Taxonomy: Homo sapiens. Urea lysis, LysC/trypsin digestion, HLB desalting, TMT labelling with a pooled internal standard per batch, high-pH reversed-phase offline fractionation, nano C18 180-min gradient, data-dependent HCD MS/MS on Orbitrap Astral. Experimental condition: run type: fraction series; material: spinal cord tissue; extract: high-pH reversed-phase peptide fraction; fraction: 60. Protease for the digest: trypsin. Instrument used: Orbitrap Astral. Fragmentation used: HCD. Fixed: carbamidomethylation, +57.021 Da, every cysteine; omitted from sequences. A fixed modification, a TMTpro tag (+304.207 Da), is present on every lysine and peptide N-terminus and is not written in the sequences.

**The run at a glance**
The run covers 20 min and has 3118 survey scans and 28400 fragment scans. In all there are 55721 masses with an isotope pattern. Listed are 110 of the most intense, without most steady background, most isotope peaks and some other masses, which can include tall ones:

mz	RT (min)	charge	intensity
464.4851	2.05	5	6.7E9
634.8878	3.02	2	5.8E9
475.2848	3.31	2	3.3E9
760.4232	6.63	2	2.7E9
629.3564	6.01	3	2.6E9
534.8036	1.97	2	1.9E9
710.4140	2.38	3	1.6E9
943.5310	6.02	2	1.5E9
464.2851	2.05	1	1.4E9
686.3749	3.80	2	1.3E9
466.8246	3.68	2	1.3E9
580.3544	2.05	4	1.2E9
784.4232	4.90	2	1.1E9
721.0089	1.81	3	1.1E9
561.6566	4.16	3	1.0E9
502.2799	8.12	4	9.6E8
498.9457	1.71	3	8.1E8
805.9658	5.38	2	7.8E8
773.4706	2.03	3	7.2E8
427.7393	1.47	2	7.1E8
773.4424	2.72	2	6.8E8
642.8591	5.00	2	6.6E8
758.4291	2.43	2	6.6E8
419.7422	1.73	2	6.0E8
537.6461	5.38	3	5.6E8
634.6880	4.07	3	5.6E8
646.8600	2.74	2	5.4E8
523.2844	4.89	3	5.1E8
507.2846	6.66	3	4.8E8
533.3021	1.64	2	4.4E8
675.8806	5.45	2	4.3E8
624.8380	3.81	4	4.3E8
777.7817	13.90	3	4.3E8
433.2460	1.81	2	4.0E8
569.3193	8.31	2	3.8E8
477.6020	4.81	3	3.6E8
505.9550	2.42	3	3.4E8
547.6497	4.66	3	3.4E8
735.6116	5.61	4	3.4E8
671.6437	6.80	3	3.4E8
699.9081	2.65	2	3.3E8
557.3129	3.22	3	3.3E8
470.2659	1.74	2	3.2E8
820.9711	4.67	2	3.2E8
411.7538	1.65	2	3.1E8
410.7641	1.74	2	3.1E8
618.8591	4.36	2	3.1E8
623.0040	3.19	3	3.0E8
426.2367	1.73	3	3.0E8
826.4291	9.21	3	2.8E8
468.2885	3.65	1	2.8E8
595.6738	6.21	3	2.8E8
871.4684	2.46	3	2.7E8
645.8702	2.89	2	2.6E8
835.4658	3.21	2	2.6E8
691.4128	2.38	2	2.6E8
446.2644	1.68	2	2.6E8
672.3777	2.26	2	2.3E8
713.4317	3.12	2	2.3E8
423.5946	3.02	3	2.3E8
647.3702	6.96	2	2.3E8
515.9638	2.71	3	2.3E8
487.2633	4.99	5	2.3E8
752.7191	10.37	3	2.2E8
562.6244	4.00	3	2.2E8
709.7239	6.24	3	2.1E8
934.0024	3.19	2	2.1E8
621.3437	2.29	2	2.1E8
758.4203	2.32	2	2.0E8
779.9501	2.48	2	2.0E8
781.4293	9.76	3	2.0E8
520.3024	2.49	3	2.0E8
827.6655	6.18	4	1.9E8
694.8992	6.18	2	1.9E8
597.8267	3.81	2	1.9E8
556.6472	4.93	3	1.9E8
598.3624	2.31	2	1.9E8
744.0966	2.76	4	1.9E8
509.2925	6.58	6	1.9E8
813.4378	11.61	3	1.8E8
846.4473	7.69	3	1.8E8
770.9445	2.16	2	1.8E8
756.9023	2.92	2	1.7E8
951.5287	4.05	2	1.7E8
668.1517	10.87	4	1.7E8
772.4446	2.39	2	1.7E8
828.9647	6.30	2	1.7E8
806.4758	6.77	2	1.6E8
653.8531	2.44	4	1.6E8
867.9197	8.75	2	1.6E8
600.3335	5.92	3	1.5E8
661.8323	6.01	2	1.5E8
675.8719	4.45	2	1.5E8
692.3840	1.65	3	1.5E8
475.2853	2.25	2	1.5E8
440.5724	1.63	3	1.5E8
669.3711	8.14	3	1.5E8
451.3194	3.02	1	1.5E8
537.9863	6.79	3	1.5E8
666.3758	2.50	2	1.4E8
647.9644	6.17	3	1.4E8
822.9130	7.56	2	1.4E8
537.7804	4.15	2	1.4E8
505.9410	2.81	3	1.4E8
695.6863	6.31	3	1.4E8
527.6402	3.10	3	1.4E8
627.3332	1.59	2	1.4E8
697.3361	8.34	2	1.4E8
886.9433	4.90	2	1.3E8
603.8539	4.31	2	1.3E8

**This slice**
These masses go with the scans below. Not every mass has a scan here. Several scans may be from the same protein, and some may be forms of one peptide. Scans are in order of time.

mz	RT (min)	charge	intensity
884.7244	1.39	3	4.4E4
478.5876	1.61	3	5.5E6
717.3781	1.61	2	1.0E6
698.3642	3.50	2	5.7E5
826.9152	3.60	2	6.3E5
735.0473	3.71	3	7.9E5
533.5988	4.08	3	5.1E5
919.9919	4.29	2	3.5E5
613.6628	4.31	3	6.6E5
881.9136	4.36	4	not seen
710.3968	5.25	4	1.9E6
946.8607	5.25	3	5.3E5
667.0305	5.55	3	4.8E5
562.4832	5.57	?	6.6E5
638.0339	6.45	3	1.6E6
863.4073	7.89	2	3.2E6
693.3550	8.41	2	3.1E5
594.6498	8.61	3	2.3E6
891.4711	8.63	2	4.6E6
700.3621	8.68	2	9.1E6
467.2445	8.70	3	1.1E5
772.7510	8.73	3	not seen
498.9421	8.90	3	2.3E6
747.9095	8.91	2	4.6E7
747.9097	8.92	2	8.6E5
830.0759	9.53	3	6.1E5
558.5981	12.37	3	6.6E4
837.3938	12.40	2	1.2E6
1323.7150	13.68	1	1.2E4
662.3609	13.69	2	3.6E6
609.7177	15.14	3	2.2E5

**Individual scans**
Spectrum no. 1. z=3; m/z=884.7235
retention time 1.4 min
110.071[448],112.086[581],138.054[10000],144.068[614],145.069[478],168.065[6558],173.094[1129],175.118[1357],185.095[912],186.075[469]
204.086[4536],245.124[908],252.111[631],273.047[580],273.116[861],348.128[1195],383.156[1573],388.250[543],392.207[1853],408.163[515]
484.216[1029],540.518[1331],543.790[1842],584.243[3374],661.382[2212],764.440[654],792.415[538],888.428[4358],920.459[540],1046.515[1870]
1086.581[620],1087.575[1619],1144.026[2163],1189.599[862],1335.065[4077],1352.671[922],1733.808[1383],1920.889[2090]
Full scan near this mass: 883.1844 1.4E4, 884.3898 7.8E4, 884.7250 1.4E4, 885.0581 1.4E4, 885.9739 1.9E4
Best candidate: no peptide assigned

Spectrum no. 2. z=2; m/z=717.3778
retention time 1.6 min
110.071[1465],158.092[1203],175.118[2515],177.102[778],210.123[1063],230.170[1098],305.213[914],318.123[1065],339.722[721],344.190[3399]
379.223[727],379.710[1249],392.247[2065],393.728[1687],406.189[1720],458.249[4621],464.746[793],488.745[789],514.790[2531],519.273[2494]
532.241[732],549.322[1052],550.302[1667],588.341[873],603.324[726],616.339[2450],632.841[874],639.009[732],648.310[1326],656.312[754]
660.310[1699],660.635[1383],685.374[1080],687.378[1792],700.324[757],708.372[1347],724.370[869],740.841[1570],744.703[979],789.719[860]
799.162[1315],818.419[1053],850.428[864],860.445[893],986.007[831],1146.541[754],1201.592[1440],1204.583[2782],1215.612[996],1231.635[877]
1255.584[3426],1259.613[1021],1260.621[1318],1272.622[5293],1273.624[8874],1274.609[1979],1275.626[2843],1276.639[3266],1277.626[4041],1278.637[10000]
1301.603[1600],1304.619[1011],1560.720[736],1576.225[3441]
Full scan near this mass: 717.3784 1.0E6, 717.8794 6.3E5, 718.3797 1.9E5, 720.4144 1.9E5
Best candidate: SSHAVELACR
Certainty: high, 99%
Source protein: Ataxin-10 (ATXN10, Q9UBB4)
Interpreted peaks: y1 +R = 175.12, y3 +AC = 406.19, y4 +L = 519.27, y5 +E = 648.31, y7 +AV = 818.42, b1 +S = 392.25, b3 +SH = 616.34, b4 +A = 687.38, b5^2 +V = 393.73, b6^2 +E = 458.25, b7^2 +L = 514.79, b8^2 +A = 550.30, y1-NH3 = 158.09, y2-NH3 = 318.12, a3 = 588.34, precursor-H2O^2 = 708.37, imm. H = 110.07, tag ion = 305.21

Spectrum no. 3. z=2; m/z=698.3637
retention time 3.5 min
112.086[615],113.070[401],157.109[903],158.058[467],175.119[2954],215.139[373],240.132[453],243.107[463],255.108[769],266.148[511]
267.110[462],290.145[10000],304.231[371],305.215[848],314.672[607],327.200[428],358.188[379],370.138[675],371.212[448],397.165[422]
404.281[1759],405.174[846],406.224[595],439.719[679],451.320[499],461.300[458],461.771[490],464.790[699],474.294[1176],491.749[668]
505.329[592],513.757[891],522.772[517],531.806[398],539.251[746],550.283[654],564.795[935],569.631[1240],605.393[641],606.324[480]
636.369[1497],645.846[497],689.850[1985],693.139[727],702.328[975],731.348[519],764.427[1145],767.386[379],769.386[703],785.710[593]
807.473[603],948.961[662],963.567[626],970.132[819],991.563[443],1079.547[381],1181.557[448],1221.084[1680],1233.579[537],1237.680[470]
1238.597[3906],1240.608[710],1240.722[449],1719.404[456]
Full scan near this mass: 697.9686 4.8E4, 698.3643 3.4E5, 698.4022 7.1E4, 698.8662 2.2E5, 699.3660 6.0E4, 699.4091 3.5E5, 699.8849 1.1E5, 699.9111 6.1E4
Best candidate: VTMQNLN[Deamidated]DR
Certainty: high, 99%
Source protein: Keratin, type I cytoskeletal 10 (KRT10, P13645) (or a close relative), a common contaminant
Interpreted peaks: y1 +R = 175.12, y2 +D = 290.15, y3 +N[Deamidated] = 405.17, b1 +V = 404.28, b2 +T = 505.33, b3 +M = 636.37, b4 +Q = 764.43, b6 +NL = 991.56, y1-H2O = 157.11, precursor-NH3^2 = 689.85, imm. R-NH3 = 112.09, tag ion = 305.22

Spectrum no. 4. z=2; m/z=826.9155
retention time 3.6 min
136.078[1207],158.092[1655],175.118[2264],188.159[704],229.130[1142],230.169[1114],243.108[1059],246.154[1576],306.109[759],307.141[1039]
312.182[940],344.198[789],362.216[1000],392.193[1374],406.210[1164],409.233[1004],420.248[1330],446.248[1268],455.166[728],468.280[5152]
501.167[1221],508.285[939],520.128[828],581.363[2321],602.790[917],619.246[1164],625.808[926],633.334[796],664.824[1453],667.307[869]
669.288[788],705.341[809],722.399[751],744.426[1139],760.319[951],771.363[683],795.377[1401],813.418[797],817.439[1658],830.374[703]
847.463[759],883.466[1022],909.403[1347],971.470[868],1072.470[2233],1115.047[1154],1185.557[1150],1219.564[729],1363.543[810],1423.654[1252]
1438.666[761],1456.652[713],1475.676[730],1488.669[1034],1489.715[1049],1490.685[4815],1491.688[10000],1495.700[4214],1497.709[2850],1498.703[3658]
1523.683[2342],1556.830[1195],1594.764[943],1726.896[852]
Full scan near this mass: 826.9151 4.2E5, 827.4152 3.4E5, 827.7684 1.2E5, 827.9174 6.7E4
Best candidate: YIYNQEEYAR
Certainty: high, 99%
Source protein: HLA class II histocompatibility antigen, DR beta 4 chain (HLA-DRB4, P13762)
Interpreted peaks: y1 +R = 175.12, y2 +A = 246.15, y5 +EEY = 667.31, y7 +NQ = 909.40, y8 +Y = 1072.47, y9 +I = 1185.56, b1 +Y = 468.28, b2 +I = 581.36, b3 +Y = 744.43, y1-NH3 = 158.09, y2-NH3 = 229.13, y3-NH3 = 392.19, imm. Y = 136.08

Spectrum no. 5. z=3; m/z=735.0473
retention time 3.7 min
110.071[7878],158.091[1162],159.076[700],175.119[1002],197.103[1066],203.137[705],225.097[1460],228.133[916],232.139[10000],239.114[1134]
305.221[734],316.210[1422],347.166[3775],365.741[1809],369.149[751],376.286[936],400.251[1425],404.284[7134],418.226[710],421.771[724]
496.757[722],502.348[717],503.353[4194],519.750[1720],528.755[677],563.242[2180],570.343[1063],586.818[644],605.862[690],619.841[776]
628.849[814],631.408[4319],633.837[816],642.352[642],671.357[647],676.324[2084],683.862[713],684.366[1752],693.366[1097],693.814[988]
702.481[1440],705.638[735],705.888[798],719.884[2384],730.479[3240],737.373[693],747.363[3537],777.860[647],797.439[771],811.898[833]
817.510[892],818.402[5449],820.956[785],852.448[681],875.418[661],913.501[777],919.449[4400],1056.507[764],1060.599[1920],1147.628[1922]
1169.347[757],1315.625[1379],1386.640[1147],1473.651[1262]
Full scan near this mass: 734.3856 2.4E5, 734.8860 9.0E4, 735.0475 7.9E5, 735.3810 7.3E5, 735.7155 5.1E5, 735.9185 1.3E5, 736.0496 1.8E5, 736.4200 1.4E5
Best candidate: VVQVSAGDSHTAALTDDGR
Certainty: high, 99%
Source protein: Regulator of chromosome condensation (RCC1, P18754)
Interpreted peaks: y1 +R = 175.12, y2 +G = 232.14, y3 +D = 347.17, y5 +TD = 563.24, y6 +L = 676.32, y7 +A = 747.36, y8 +A = 818.40, y9 +T = 919.45, y10 +H = 1056.51, y10^2 = 528.76, y14 = 1386.64, y14^2 = 693.81, y15 +S = 1473.65, b1 +V = 404.28, b2 +V = 503.35, b3 +Q = 631.41, b4 +V = 730.48, b5 +S = 817.51, b8 +AGD = 1060.60, b9 +S = 1147.63, b11^2 +HT = 693.37, b14^2 +AAL = 820.96, y1-NH3 = 158.09, y10-H2O^2 = 519.75, y16-H2O^2 = 777.86, b10-H2O^2 = 633.84, b11-H2O^2 = 684.37, b12-H2O^2 = 719.88, a1 = 376.29, a4 = 702.48, int(SA) = 159.08, int(SH-CO) = 197.10, int(SH) = 225.10, int(VQ) = 228.13, int(HT) = 239.11, imm. H = 110.07

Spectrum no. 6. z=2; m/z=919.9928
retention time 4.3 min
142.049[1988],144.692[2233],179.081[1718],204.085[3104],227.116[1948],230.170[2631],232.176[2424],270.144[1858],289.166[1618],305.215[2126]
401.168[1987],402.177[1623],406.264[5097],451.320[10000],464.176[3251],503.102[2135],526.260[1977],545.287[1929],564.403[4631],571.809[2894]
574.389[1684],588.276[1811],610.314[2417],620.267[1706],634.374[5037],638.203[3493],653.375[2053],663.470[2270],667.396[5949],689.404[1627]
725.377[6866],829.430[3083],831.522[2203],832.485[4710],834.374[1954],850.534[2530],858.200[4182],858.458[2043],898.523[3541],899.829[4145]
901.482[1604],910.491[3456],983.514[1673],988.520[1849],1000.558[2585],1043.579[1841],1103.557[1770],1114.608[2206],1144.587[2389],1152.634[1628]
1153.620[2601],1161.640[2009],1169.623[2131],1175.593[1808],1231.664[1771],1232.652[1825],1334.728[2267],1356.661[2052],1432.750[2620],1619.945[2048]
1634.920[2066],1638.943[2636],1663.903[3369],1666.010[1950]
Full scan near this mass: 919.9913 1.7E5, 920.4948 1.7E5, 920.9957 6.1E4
Best candidate: AYGENIGYSEK
Certainty: fairly high, 90%
Source protein: Sodium/potassium-transporting ATPase subunit beta-1 (ATP1B1, P05026)
Interpreted peaks: y1 +K = 451.32, y3 +SE = 667.40, y6 +IGY = 1000.56, y7 +N = 1114.61, b4 = 725.38, tag ion = 305.22

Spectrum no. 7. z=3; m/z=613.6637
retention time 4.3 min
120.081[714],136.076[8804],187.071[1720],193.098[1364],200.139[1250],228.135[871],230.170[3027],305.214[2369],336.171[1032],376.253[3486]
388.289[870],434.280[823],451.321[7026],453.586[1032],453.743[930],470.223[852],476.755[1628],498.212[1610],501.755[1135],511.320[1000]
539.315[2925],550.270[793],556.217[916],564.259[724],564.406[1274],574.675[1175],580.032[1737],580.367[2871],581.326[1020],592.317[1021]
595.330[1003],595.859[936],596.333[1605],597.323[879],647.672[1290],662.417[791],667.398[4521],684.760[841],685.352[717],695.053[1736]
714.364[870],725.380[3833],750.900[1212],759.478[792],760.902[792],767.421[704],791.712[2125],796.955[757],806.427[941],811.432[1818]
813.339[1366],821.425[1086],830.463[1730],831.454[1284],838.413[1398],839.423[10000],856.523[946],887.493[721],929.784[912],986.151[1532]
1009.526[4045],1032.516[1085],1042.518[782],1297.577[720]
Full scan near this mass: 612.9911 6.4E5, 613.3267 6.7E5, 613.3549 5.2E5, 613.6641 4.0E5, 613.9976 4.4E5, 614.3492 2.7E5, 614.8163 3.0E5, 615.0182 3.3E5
The same neutral mass as scan 6, at another charge and at about the same time. Recurring here: that scan's b4, y1 and y3.
Best candidate: AYGENIGYSEK
Certainty: high, 99%
Source protein: Sodium/potassium-transporting ATPase subunit beta-1 (ATP1B1, P05026)
Interpreted peaks: y1 +K = 451.32, y2 +E = 580.37, y3 +S = 667.40, y4 +Y = 830.46, y5 +G = 887.49, b1 +A = 376.25, b2 +Y = 539.32, b3 +G = 596.33, b4 +E = 725.38, b5 +N = 839.42, b7 +IG = 1009.53, b5-H2O = 821.43, a2 = 511.32, a5 = 811.43, int(GE) = 187.07, int(NI-CO) = 200.14, int(NI) = 228.14, imm. Y = 136.08, tag ion = 305.21

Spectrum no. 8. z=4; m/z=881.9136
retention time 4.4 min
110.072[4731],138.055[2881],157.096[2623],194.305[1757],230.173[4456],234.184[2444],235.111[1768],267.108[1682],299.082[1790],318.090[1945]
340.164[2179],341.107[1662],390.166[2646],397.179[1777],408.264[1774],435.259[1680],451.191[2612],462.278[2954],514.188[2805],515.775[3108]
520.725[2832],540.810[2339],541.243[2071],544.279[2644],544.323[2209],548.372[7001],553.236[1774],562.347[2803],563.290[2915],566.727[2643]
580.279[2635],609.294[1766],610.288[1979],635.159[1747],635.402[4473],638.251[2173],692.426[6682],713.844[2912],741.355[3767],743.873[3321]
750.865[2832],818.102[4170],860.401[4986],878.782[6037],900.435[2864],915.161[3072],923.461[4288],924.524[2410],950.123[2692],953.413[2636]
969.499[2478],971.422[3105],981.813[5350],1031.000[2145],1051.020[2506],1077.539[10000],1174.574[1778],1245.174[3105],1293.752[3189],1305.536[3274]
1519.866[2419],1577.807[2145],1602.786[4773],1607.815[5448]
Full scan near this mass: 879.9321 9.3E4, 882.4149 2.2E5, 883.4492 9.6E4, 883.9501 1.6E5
Best candidate: YGSDDECSSASASSAGAGSNSGAGPGGALGSPK
Certainty: low, 60%
Other candidates: another sequence or form, low, 40%
Source protein: Transmembrane and coiled-coil domains protein 2 (TMCC2, O75069), if the peptide is right
Interpreted peaks: y2 +PK = 548.37, y3 +S = 635.40, y4 +G = 692.43, y9^2 = 544.32, b6 = 971.42, b9 +CSS = 1305.54, b6-H2O = 953.41

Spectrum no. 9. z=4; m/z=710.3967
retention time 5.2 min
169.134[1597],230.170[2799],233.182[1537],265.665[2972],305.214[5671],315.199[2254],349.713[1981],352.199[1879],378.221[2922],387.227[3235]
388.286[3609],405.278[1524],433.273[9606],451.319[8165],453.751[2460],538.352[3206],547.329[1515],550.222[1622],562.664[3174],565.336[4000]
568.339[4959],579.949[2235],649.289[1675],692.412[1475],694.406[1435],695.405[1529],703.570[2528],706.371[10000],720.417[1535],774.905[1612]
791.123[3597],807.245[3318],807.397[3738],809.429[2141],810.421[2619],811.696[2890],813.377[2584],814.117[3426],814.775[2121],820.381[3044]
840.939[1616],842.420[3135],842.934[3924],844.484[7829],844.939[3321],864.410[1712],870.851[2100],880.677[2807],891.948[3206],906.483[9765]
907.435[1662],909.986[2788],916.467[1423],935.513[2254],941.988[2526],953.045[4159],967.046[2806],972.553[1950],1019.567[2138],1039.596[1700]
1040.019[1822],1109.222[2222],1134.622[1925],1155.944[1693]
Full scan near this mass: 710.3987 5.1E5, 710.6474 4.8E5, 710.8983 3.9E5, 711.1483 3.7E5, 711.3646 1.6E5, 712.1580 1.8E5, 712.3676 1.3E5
Best candidate: QPVSGAVEGKEELPDENK
Certainty: fairly high, 90%
Source protein: Caveolae-associated protein 2 (CAVIN2, O95810)
Interpreted peaks: y1 +K = 451.32, y3 +EN = 694.41, y4 +D = 809.43, y5 +P = 906.48, y6 +L = 1019.57, b1 +Q = 433.27, b6 = 844.48, b13^2 = 967.05, a1 = 405.28, tag ion = 305.21

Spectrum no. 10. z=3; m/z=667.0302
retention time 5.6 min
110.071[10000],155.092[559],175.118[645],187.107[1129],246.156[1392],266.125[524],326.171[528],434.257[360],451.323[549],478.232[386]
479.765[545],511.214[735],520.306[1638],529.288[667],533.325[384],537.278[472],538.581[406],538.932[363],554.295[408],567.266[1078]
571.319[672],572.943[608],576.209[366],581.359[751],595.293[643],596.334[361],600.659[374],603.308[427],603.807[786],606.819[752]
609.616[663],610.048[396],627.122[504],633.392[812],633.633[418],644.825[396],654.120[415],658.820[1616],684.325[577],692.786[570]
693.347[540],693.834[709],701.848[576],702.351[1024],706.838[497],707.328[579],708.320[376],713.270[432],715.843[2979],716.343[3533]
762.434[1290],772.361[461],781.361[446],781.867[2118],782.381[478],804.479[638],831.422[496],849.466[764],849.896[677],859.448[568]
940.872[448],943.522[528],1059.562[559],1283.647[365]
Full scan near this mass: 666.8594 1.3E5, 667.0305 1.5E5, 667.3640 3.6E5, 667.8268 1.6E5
Best candidate: EVLASHDSSVVPLDAR
Certainty: fairly high, 90%
Source protein: Conserved oligomeric Golgi complex subunit 6 (COG6, Q9Y2V7)
Interpreted peaks: y1 +R = 175.12, y2 +A = 246.16, y5 +PLD = 571.32, y9 = 943.52, b1 +E = 434.26, b2 +V = 533.33, b5 +LAS = 804.48, y5-NH3 = 554.30, b9-H2O^2 = 606.82, int(PLD) = 326.17, imm. H = 110.07

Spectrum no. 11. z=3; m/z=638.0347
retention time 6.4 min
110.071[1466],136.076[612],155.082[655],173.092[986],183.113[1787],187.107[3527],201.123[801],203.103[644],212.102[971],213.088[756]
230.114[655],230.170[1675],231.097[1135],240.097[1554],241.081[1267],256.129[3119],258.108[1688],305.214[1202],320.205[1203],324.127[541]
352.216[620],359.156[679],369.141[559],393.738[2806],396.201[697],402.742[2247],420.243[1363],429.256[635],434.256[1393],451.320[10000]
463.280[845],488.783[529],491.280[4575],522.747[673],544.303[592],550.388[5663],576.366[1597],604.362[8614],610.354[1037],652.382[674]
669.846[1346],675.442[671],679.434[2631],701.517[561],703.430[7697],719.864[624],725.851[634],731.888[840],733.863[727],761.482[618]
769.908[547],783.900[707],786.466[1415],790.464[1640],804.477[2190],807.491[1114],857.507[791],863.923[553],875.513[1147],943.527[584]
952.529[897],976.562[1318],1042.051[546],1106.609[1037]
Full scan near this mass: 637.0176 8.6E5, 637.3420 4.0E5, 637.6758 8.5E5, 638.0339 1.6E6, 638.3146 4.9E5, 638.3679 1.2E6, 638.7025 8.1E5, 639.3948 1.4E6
Best candidate: EGIVTATEQEVK
Certainty: high, 99%
Source protein: Heat shock protein 75 kDa, mitochondrial (TRAP1, Q12931)
Interpreted peaks: y1 +K = 451.32, y2 +V = 550.39, y3 +E = 679.43, y4 +Q = 807.49, b1 +E = 434.26, b2 +G = 491.28, b3 +I = 604.36, b4 +V = 703.43, b5 +T = 804.48, b6 +A = 875.51, b7 +T = 976.56, y4-NH3 = 790.46, b5-H2O = 786.47, b6-H2O = 857.51, a2 = 463.28, a3 = 576.37, int(TA-H2O) = 155.08, int(TA) = 173.09, int(VT-H2O) = 183.11, int(VT) = 201.12, int(TE-CO) = 203.10, int(TE-H2O) = 213.09, int(EQ-CO) = 230.11, int(TE) = 231.10, int(EQ-H2O) = 240.10, int(EQ) = 258.11, int(TEQ) = 359.16, tag ion = 305.21

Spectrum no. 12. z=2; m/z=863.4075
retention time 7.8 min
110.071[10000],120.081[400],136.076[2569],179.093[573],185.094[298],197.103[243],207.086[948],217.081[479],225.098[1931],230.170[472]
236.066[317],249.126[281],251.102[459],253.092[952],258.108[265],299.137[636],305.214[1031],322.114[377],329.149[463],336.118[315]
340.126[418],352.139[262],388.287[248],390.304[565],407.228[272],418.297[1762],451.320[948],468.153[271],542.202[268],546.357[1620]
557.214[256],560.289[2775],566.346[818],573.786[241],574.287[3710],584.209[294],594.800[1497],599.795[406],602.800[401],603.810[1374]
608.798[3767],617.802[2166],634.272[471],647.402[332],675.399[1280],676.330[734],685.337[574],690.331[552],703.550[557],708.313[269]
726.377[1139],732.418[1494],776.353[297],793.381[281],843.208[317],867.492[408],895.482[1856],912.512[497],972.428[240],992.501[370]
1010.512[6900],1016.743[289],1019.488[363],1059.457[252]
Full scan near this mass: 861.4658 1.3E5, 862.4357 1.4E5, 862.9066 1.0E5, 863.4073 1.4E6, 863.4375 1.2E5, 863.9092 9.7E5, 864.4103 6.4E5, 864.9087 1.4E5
Best candidate: LQEGYDHSYYF
Certainty: high, 99%
Source protein: S-formylglutathione hydrolase (ESD, P10768)
Interpreted peaks: y2 +YF = 329.15, b1 +L = 418.30, b2 +Q = 546.36, b3 +E = 675.40, b4 +G = 732.42, b5 +Y = 895.48, b6 +D = 1010.51, b7^2 +H = 574.29, b8^2 +S = 617.80, b6-H2O = 992.50, b8-H2O^2 = 608.80, b9-H2O^2 = 690.33, a1 = 390.30, a3 = 647.40, a5 = 867.49, int(HS-CO) = 197.10, int(HS-H2O) = 207.09, int(HS) = 225.10, int(SY) = 251.10, int(DH) = 253.09, int(QE) = 258.11, int(DHS-H2O) = 322.11, int(GYD) = 336.12, int(DHS) = 340.13, imm. H = 110.07, imm. F = 120.08, imm. Y = 136.08, tag ion = 305.21

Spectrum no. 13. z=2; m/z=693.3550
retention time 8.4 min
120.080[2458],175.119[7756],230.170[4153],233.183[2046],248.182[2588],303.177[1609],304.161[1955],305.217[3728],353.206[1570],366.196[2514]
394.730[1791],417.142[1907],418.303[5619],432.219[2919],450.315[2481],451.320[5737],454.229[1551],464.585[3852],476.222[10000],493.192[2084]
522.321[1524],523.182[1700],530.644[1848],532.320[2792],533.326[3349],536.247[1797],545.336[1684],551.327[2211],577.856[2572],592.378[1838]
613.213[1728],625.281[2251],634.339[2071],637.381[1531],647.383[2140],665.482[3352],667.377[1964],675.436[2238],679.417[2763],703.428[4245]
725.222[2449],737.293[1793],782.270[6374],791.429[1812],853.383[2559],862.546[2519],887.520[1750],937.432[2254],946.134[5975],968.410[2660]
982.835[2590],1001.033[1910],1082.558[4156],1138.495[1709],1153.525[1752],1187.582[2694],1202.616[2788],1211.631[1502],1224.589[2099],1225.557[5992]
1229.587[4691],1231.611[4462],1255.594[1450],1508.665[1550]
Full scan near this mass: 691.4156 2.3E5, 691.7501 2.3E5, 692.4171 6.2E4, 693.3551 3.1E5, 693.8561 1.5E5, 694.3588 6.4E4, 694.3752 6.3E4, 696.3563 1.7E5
Best candidate: IDVYDWDR
Certainty: low, 40%
Other candidates: another sequence or form, low, 60%
Source protein: Copine-9 (CPNE9, Q8IYJ1), if the peptide is right
Interpreted peaks: y1 +R = 175.12, y3 +WD = 476.22, y6 +VYD = 853.38, y7 +D = 968.41, b1 +I = 418.30, b2 +D = 533.33, y5-NH3 = 737.29, tag ion = 305.22

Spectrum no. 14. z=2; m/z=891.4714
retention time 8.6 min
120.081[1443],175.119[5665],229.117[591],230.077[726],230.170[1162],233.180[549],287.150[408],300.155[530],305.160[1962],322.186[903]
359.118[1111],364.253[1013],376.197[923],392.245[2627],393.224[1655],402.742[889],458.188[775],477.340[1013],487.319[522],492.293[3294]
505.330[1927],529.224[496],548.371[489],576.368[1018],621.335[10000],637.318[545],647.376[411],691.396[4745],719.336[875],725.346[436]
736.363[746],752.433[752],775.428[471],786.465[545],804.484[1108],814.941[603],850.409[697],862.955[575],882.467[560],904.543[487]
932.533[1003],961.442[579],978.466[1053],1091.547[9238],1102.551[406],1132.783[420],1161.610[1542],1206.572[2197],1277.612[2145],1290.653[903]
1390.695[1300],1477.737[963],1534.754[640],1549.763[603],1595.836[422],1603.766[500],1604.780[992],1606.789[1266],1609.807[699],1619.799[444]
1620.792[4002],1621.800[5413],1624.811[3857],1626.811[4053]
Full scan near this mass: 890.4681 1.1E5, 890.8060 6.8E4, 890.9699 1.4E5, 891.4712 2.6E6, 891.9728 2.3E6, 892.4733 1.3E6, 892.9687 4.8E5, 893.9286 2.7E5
Best candidate: SLADLQNDEVAFR
Certainty: high, 99%
Source protein: Small ribosomal subunit protein eS1 (RPS3A, P61247)
Interpreted peaks: y1 +R = 175.12, y2 +F = 322.19, y3 +A = 393.22, y4 +V = 492.29, y5 +E = 621.34, y6 +D = 736.36, y7 +N = 850.41, y8 +Q = 978.47, y9 +L = 1091.55, y10 +D = 1206.57, y11 +A = 1277.61, y12 +L = 1390.70, b1 +S = 392.25, b2 +L = 505.33, b3 +A = 576.37, b4 +D = 691.40, b5 +L = 804.48, b6 +Q = 932.53, b8 +ND = 1161.61, b9 +E = 1290.65, y2-NH3 = 305.16, y3-NH3 = 376.20, y6-NH3 = 719.34, y8-NH3 = 961.44, b2-H2O = 487.32, b5-H2O = 786.47, a1 = 364.25, a2 = 477.34, a3 = 548.37, a6 = 904.54, precursor-H2O^2 = 882.47, int(DL) = 229.12, int(ND) = 230.08, int(LAD) = 300.16, int(NDE) = 359.12, int(NDEV) = 458.19, imm. F = 120.08

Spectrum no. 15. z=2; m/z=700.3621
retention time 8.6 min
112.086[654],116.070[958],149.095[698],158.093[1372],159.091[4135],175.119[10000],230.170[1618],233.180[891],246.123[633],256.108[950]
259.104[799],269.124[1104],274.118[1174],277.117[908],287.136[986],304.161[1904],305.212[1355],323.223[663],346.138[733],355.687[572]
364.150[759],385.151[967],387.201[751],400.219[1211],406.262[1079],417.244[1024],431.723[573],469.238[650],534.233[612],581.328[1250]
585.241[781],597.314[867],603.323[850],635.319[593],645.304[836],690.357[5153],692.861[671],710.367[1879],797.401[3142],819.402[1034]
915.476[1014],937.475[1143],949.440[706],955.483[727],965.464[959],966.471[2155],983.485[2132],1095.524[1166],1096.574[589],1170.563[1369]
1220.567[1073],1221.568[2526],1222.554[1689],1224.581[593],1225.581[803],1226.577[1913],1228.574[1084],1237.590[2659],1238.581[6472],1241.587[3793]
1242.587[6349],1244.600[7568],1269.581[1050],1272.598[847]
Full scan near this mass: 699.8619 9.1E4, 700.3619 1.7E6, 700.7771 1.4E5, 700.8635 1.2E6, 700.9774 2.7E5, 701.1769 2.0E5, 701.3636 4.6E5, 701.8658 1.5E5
Best candidate: EFESWLER
Certainty: high, 99%
Source protein: Microtubule-actin cross-linking factor 1, isoforms 1/2/3/4/5 (MACF1, Q9UPN3)
Interpreted peaks: y1 +R = 175.12, y2 +E = 304.16, y3 +L = 417.24, y4 +W = 603.32, y5 +S = 690.36, y6 +E = 819.40, y7 +F = 966.47, b2 +EF = 581.33, b3 +E = 710.37, b4 +S = 797.40, b5 +W = 983.49, b6 +L = 1096.57, y1-NH3 = 158.09, y2-NH3 = 287.14, y3-NH3 = 400.22, y7-NH3 = 949.44, b5-H2O = 965.46, a1 = 406.26, a5 = 955.48, int(FES-H2O) = 346.14, int(FES) = 364.15, int(SWL) = 387.20, imm. R-NH3 = 112.09, imm. W = 159.09, tag ion = 305.21

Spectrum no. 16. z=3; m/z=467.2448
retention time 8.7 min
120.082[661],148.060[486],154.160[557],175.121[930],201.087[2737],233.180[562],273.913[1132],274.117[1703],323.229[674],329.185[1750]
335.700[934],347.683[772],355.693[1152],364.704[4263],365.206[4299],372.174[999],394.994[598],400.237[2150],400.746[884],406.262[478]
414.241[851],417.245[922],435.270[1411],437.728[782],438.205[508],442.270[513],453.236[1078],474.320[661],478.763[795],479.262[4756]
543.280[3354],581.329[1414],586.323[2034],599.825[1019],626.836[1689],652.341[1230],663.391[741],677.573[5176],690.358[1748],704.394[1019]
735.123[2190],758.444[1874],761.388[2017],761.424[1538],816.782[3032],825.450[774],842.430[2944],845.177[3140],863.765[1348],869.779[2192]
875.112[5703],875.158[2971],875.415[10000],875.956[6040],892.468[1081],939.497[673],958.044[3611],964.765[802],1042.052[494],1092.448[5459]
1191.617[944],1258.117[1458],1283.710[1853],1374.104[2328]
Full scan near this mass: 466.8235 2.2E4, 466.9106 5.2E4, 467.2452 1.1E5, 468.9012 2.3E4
Same neutral mass as scan 15, at another charge and at about the same time. The peaks in common include that scan's b2, y1, y3 and y5.
Best candidate: EFESWLER
Certainty: fairly high, 85%
Other candidates: another sequence or form, very low, 15%
Source protein: Microtubule-actin cross-linking factor 1, isoforms 1/2/3/4/5 (MACF1, Q9UPN3)
Interpreted peaks: y1 +R = 175.12, y3 +LE = 417.25, y5 +SW = 690.36, b2 +EF = 581.33, a1 = 406.26, imm. F = 120.08

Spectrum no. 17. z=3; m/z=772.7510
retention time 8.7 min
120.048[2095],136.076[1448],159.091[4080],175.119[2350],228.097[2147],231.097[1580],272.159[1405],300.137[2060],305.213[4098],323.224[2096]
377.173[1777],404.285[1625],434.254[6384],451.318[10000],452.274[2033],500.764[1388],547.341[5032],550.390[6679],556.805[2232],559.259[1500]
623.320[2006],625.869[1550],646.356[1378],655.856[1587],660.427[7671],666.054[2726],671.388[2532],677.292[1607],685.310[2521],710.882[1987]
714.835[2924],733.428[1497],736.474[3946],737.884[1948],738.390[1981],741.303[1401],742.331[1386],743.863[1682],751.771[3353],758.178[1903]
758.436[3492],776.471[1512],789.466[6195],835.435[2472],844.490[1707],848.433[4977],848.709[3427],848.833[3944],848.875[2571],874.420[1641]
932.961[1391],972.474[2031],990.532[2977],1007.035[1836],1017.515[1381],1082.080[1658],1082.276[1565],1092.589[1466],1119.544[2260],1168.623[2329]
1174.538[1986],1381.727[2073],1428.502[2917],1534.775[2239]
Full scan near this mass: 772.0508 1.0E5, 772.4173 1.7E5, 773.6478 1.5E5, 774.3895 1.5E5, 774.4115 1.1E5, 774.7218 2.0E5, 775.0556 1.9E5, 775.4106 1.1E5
Best candidate: ELIEN[Deamidated]SRDDTTWVK at M+1
Certainty: fairly high, 90%
Source protein: Microtubule-actin cross-linking factor 1, isoforms 1/2/3/4/5 (MACF1, Q9UPN3)
Interpreted peaks: y1 +K = 451.32, y2 +V = 550.39, y3 +W = 736.47, y7 = 1168.62, b1 +E = 434.25, b2 +L = 547.34, b3 +I = 660.43, b4 +E = 789.47, b13^2 = 932.96, b8-NH3^2 = 623.32, b12-H2O^2 = 874.42, imm. W = 159.09, tag ion = 305.21

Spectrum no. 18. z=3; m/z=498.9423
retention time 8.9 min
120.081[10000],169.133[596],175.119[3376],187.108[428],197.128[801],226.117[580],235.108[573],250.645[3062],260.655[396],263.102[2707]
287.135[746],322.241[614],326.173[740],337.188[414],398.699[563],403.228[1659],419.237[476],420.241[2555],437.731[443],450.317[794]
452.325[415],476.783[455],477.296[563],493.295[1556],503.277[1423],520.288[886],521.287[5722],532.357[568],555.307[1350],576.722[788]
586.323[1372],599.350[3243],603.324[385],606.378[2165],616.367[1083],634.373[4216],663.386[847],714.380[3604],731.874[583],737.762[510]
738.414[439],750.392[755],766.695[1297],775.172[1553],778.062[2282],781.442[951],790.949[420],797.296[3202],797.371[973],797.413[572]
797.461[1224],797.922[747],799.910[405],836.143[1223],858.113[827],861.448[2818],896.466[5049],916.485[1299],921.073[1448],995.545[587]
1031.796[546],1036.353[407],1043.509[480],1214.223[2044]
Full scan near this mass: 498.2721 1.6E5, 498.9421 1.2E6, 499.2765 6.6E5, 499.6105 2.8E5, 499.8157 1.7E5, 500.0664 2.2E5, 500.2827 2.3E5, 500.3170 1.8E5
Best candidate: DTIFDVPVER
Certainty: high, 99%
Source protein: Gamma-butyrobetaine dioxygenase (BBOX1, O75936)
Interpreted peaks: y1 +R = 175.12, y3 +VE = 403.23, y4^2 +P = 250.65, y5 +V = 599.35, y6 +D = 714.38, y7 +F = 861.45, b1 +D = 420.24, b2 +T = 521.29, b3 +I = 634.37, b4 +F = 781.44, b5 +D = 896.47, y2-NH3 = 287.14, b2-H2O = 503.28, b3-H2O = 616.37, a2 = 493.30, a3 = 606.38, int(VP-CO) = 169.13, int(VP) = 197.13, int(FD-CO) = 235.11, int(FD) = 263.10, int(PVE) = 326.17, imm. F = 120.08

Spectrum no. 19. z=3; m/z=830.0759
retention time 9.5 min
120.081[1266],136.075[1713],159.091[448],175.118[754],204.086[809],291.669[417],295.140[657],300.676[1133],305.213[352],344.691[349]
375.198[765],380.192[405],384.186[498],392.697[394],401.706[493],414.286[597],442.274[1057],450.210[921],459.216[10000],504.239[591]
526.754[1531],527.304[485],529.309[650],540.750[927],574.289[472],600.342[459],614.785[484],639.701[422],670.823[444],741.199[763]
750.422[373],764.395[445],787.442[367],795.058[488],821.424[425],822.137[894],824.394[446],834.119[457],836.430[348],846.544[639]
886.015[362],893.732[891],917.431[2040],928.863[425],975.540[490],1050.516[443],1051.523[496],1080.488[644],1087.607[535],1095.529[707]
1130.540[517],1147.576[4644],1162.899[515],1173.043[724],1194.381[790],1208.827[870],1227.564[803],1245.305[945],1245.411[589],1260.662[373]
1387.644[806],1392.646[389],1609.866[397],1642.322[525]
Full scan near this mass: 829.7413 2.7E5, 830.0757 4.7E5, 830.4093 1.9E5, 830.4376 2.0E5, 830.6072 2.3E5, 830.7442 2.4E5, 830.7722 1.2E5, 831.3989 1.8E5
Best candidate: HSASDDYFIPSQAFLEAER at M+1
Certainty: high, 99%
Source protein: SPARC-like protein 1 (SPARCL1, Q14515)
Interpreted peaks: y1 +R = 175.12, y3 +AE = 375.20, y4 +E = 504.24, y6 +FL = 764.40, y9 +SQA = 1050.52, y10 +P = 1147.58, y10^2 = 574.29, y11 +I = 1260.66, b1 +H = 442.27, b2 +S = 529.31, b3 +A = 600.34, b3^2 = 300.68, b5^2 +SD = 401.71, b6 +D = 917.43, b6^2 = 459.22, b7 +Y = 1080.49, b7^2 = 540.75, b8 +F = 1227.56, b9^2 +I = 670.82, y10-NH3 = 1130.54, b3-H2O^2 = 291.67, b5-H2O^2 = 392.70, b6-H2O^2 = 450.21, a1 = 414.29, int(PSQA) = 384.19, imm. F = 120.08, imm. Y = 136.08, tag ion = 305.21, y9 13C = 1051.52

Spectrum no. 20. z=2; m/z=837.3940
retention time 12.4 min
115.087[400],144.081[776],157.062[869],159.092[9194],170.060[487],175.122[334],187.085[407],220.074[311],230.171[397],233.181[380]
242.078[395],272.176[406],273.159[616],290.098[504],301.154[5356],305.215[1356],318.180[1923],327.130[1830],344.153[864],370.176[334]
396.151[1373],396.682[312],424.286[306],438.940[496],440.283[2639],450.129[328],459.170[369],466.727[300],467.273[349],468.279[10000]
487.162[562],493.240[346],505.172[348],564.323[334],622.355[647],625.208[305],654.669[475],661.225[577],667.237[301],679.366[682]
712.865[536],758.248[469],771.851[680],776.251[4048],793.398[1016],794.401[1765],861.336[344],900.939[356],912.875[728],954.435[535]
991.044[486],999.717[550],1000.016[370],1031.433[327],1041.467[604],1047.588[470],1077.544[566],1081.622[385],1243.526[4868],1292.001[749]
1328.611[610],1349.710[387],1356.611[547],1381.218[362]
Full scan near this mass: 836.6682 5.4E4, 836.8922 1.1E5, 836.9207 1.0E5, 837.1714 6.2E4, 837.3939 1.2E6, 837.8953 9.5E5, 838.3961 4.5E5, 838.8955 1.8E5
Best candidate: YPGGDCSSDIWI
Certainty: high, 99%
Source protein: Methanethiol oxidase (SELENBP1, Q13228)
Interpreted peaks: y2 +WI = 318.18, b1 +Y = 468.28, b3 +PG = 622.36, b5 +GD = 794.40, b6 +C = 954.44, b7 +S = 1041.47, b9 +SD = 1243.53, b10 +I = 1356.61, a1 = 440.28, a10 = 1328.61, int(SSD) = 290.10, int(PGGD) = 327.13, int(DCSS) = 450.13, int(PGGDC) = 487.16, imm. W = 159.09, tag ion = 305.22

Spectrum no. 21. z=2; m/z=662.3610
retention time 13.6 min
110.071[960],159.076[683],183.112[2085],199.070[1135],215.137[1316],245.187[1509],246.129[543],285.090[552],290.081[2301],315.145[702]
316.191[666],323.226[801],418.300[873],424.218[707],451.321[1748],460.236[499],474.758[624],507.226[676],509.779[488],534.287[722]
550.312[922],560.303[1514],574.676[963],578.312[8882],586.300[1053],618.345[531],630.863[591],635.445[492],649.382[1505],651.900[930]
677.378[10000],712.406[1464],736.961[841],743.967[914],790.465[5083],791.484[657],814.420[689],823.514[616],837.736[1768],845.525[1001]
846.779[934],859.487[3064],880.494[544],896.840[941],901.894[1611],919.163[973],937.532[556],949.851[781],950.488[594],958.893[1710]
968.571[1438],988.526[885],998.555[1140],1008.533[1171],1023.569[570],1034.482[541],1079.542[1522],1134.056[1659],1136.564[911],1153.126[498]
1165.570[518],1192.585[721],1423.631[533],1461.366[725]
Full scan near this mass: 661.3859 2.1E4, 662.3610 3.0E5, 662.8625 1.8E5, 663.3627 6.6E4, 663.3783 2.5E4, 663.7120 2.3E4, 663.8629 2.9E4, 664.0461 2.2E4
Best candidate: DGTVLCELI
Certainty: fairly high, 95%
Source protein: Transgelin-2 (TAGLN2, P37802)
Interpreted peaks: y2 +LI = 245.19, b3 +DGT = 578.31, b4 +V = 677.38, b5 +L = 790.47, b6 +C = 950.49, b7 +E = 1079.54, b3-H2O = 560.30, a3 = 550.31, a4 = 649.38

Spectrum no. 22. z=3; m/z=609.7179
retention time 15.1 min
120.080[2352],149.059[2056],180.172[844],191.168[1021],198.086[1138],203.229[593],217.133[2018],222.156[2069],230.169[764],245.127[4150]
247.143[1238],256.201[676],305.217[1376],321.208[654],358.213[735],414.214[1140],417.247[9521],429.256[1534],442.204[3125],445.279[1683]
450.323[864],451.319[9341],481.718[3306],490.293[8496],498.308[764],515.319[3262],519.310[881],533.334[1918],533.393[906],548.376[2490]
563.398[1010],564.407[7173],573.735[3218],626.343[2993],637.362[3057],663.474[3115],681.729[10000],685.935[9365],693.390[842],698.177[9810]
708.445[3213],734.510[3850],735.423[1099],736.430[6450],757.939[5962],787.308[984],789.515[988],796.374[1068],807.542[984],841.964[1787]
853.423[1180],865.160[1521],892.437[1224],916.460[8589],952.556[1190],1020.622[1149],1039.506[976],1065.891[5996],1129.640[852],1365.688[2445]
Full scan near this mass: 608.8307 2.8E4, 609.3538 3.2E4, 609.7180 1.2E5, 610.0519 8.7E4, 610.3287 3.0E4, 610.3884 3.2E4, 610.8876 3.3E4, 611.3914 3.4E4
Best candidate: ANFVPFIAVLK
Certainty: high, 99%
Source protein: AFG1-like ATPase (AFG1L, Q8WV93)
Interpreted peaks: y1 +K = 451.32, y2 +L = 564.41, y3 +V = 663.47, y4 +A = 734.51, b2 +AN = 490.29, b3 +F = 637.36, b4 +V = 736.43, int(PFI) = 358.21, imm. F = 120.08

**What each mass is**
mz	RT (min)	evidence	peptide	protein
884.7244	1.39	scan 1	unassigned	-
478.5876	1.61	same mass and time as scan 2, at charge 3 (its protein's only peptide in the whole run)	SSHAVELACR	ATXN10 (rests on one peptide)
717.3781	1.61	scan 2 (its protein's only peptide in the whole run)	SSHAVELACR	ATXN10 (rests on one peptide)
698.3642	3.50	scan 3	VTMQNLN[Deamidated]DR	KRT10 (or a close relative), a contaminant
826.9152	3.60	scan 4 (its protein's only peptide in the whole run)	YIYNQEEYAR	HLA-DRB4 (rests on one peptide)
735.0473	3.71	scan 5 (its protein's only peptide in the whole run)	VVQVSAGDSHTAALTDDGR	RCC1 (rests on one peptide)
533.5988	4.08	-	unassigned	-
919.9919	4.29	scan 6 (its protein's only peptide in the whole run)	AYGENIGYSEK	ATP1B1 (rests on one peptide)
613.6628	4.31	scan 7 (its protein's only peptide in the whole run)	AYGENIGYSEK	ATP1B1 (rests on one peptide)
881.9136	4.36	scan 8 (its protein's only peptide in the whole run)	YGSDDECSSASASSAGAGSNSGAGPGGALGSPK (uncertain)	TMCC2, if the peptide is right (rests on one peptide)
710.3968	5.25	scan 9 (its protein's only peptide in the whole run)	QPVSGAVEGKEELPDENK	CAVIN2 (rests on one peptide)
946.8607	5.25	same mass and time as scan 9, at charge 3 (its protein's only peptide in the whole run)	QPVSGAVEGKEELPDENK	CAVIN2 (rests on one peptide)
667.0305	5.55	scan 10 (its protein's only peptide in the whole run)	EVLASHDSSVVPLDAR	COG6 (rests on one peptide)
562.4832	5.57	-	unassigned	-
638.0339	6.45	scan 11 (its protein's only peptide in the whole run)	EGIVTATEQEVK	TRAP1 (rests on one peptide)
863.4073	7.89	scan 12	LQEGYDHSYYF	ESD
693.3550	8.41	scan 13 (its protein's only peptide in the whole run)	IDVYDWDR (only a guess)	CPNE9, if the peptide is right (rests on one peptide)
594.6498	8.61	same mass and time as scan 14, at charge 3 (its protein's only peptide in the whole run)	SLADLQNDEVAFR	RPS3A (rests on one peptide)
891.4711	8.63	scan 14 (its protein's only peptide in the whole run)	SLADLQNDEVAFR	RPS3A (rests on one peptide)
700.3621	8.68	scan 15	EFESWLER	MACF1
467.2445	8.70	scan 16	EFESWLER	MACF1
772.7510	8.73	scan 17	ELIEN[Deamidated]SRDDTTWVK at M+1	MACF1
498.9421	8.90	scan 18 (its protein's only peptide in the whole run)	DTIFDVPVER	BBOX1 (rests on one peptide)
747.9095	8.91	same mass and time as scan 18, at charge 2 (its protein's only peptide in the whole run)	DTIFDVPVER	BBOX1 (rests on one peptide)
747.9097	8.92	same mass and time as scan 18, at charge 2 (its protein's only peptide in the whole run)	DTIFDVPVER	BBOX1 (rests on one peptide)
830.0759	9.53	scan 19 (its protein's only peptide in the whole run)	HSASDDYFIPSQAFLEAER at M+1	SPARCL1 (rests on one peptide)
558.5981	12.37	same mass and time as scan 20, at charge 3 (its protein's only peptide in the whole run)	YPGGDCSSDIWI	SELENBP1 (rests on one peptide)
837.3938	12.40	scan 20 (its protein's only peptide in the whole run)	YPGGDCSSDIWI	SELENBP1 (rests on one peptide)
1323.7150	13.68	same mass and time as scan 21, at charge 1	DGTVLCELI	TAGLN2
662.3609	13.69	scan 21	DGTVLCELI	TAGLN2
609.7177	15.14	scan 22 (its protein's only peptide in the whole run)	ANFVPFIAVLK	AFG1L (rests on one peptide)

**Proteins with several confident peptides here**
- Scans 15, 16 and 17: 2 peptides of Microtubule-actin cross-linking factor 1, isoforms 1/2/3/4/5 (MACF1, Q9UPN3). These scans cover residues 3893-3900 and 6727-6740 of its 7388 residues.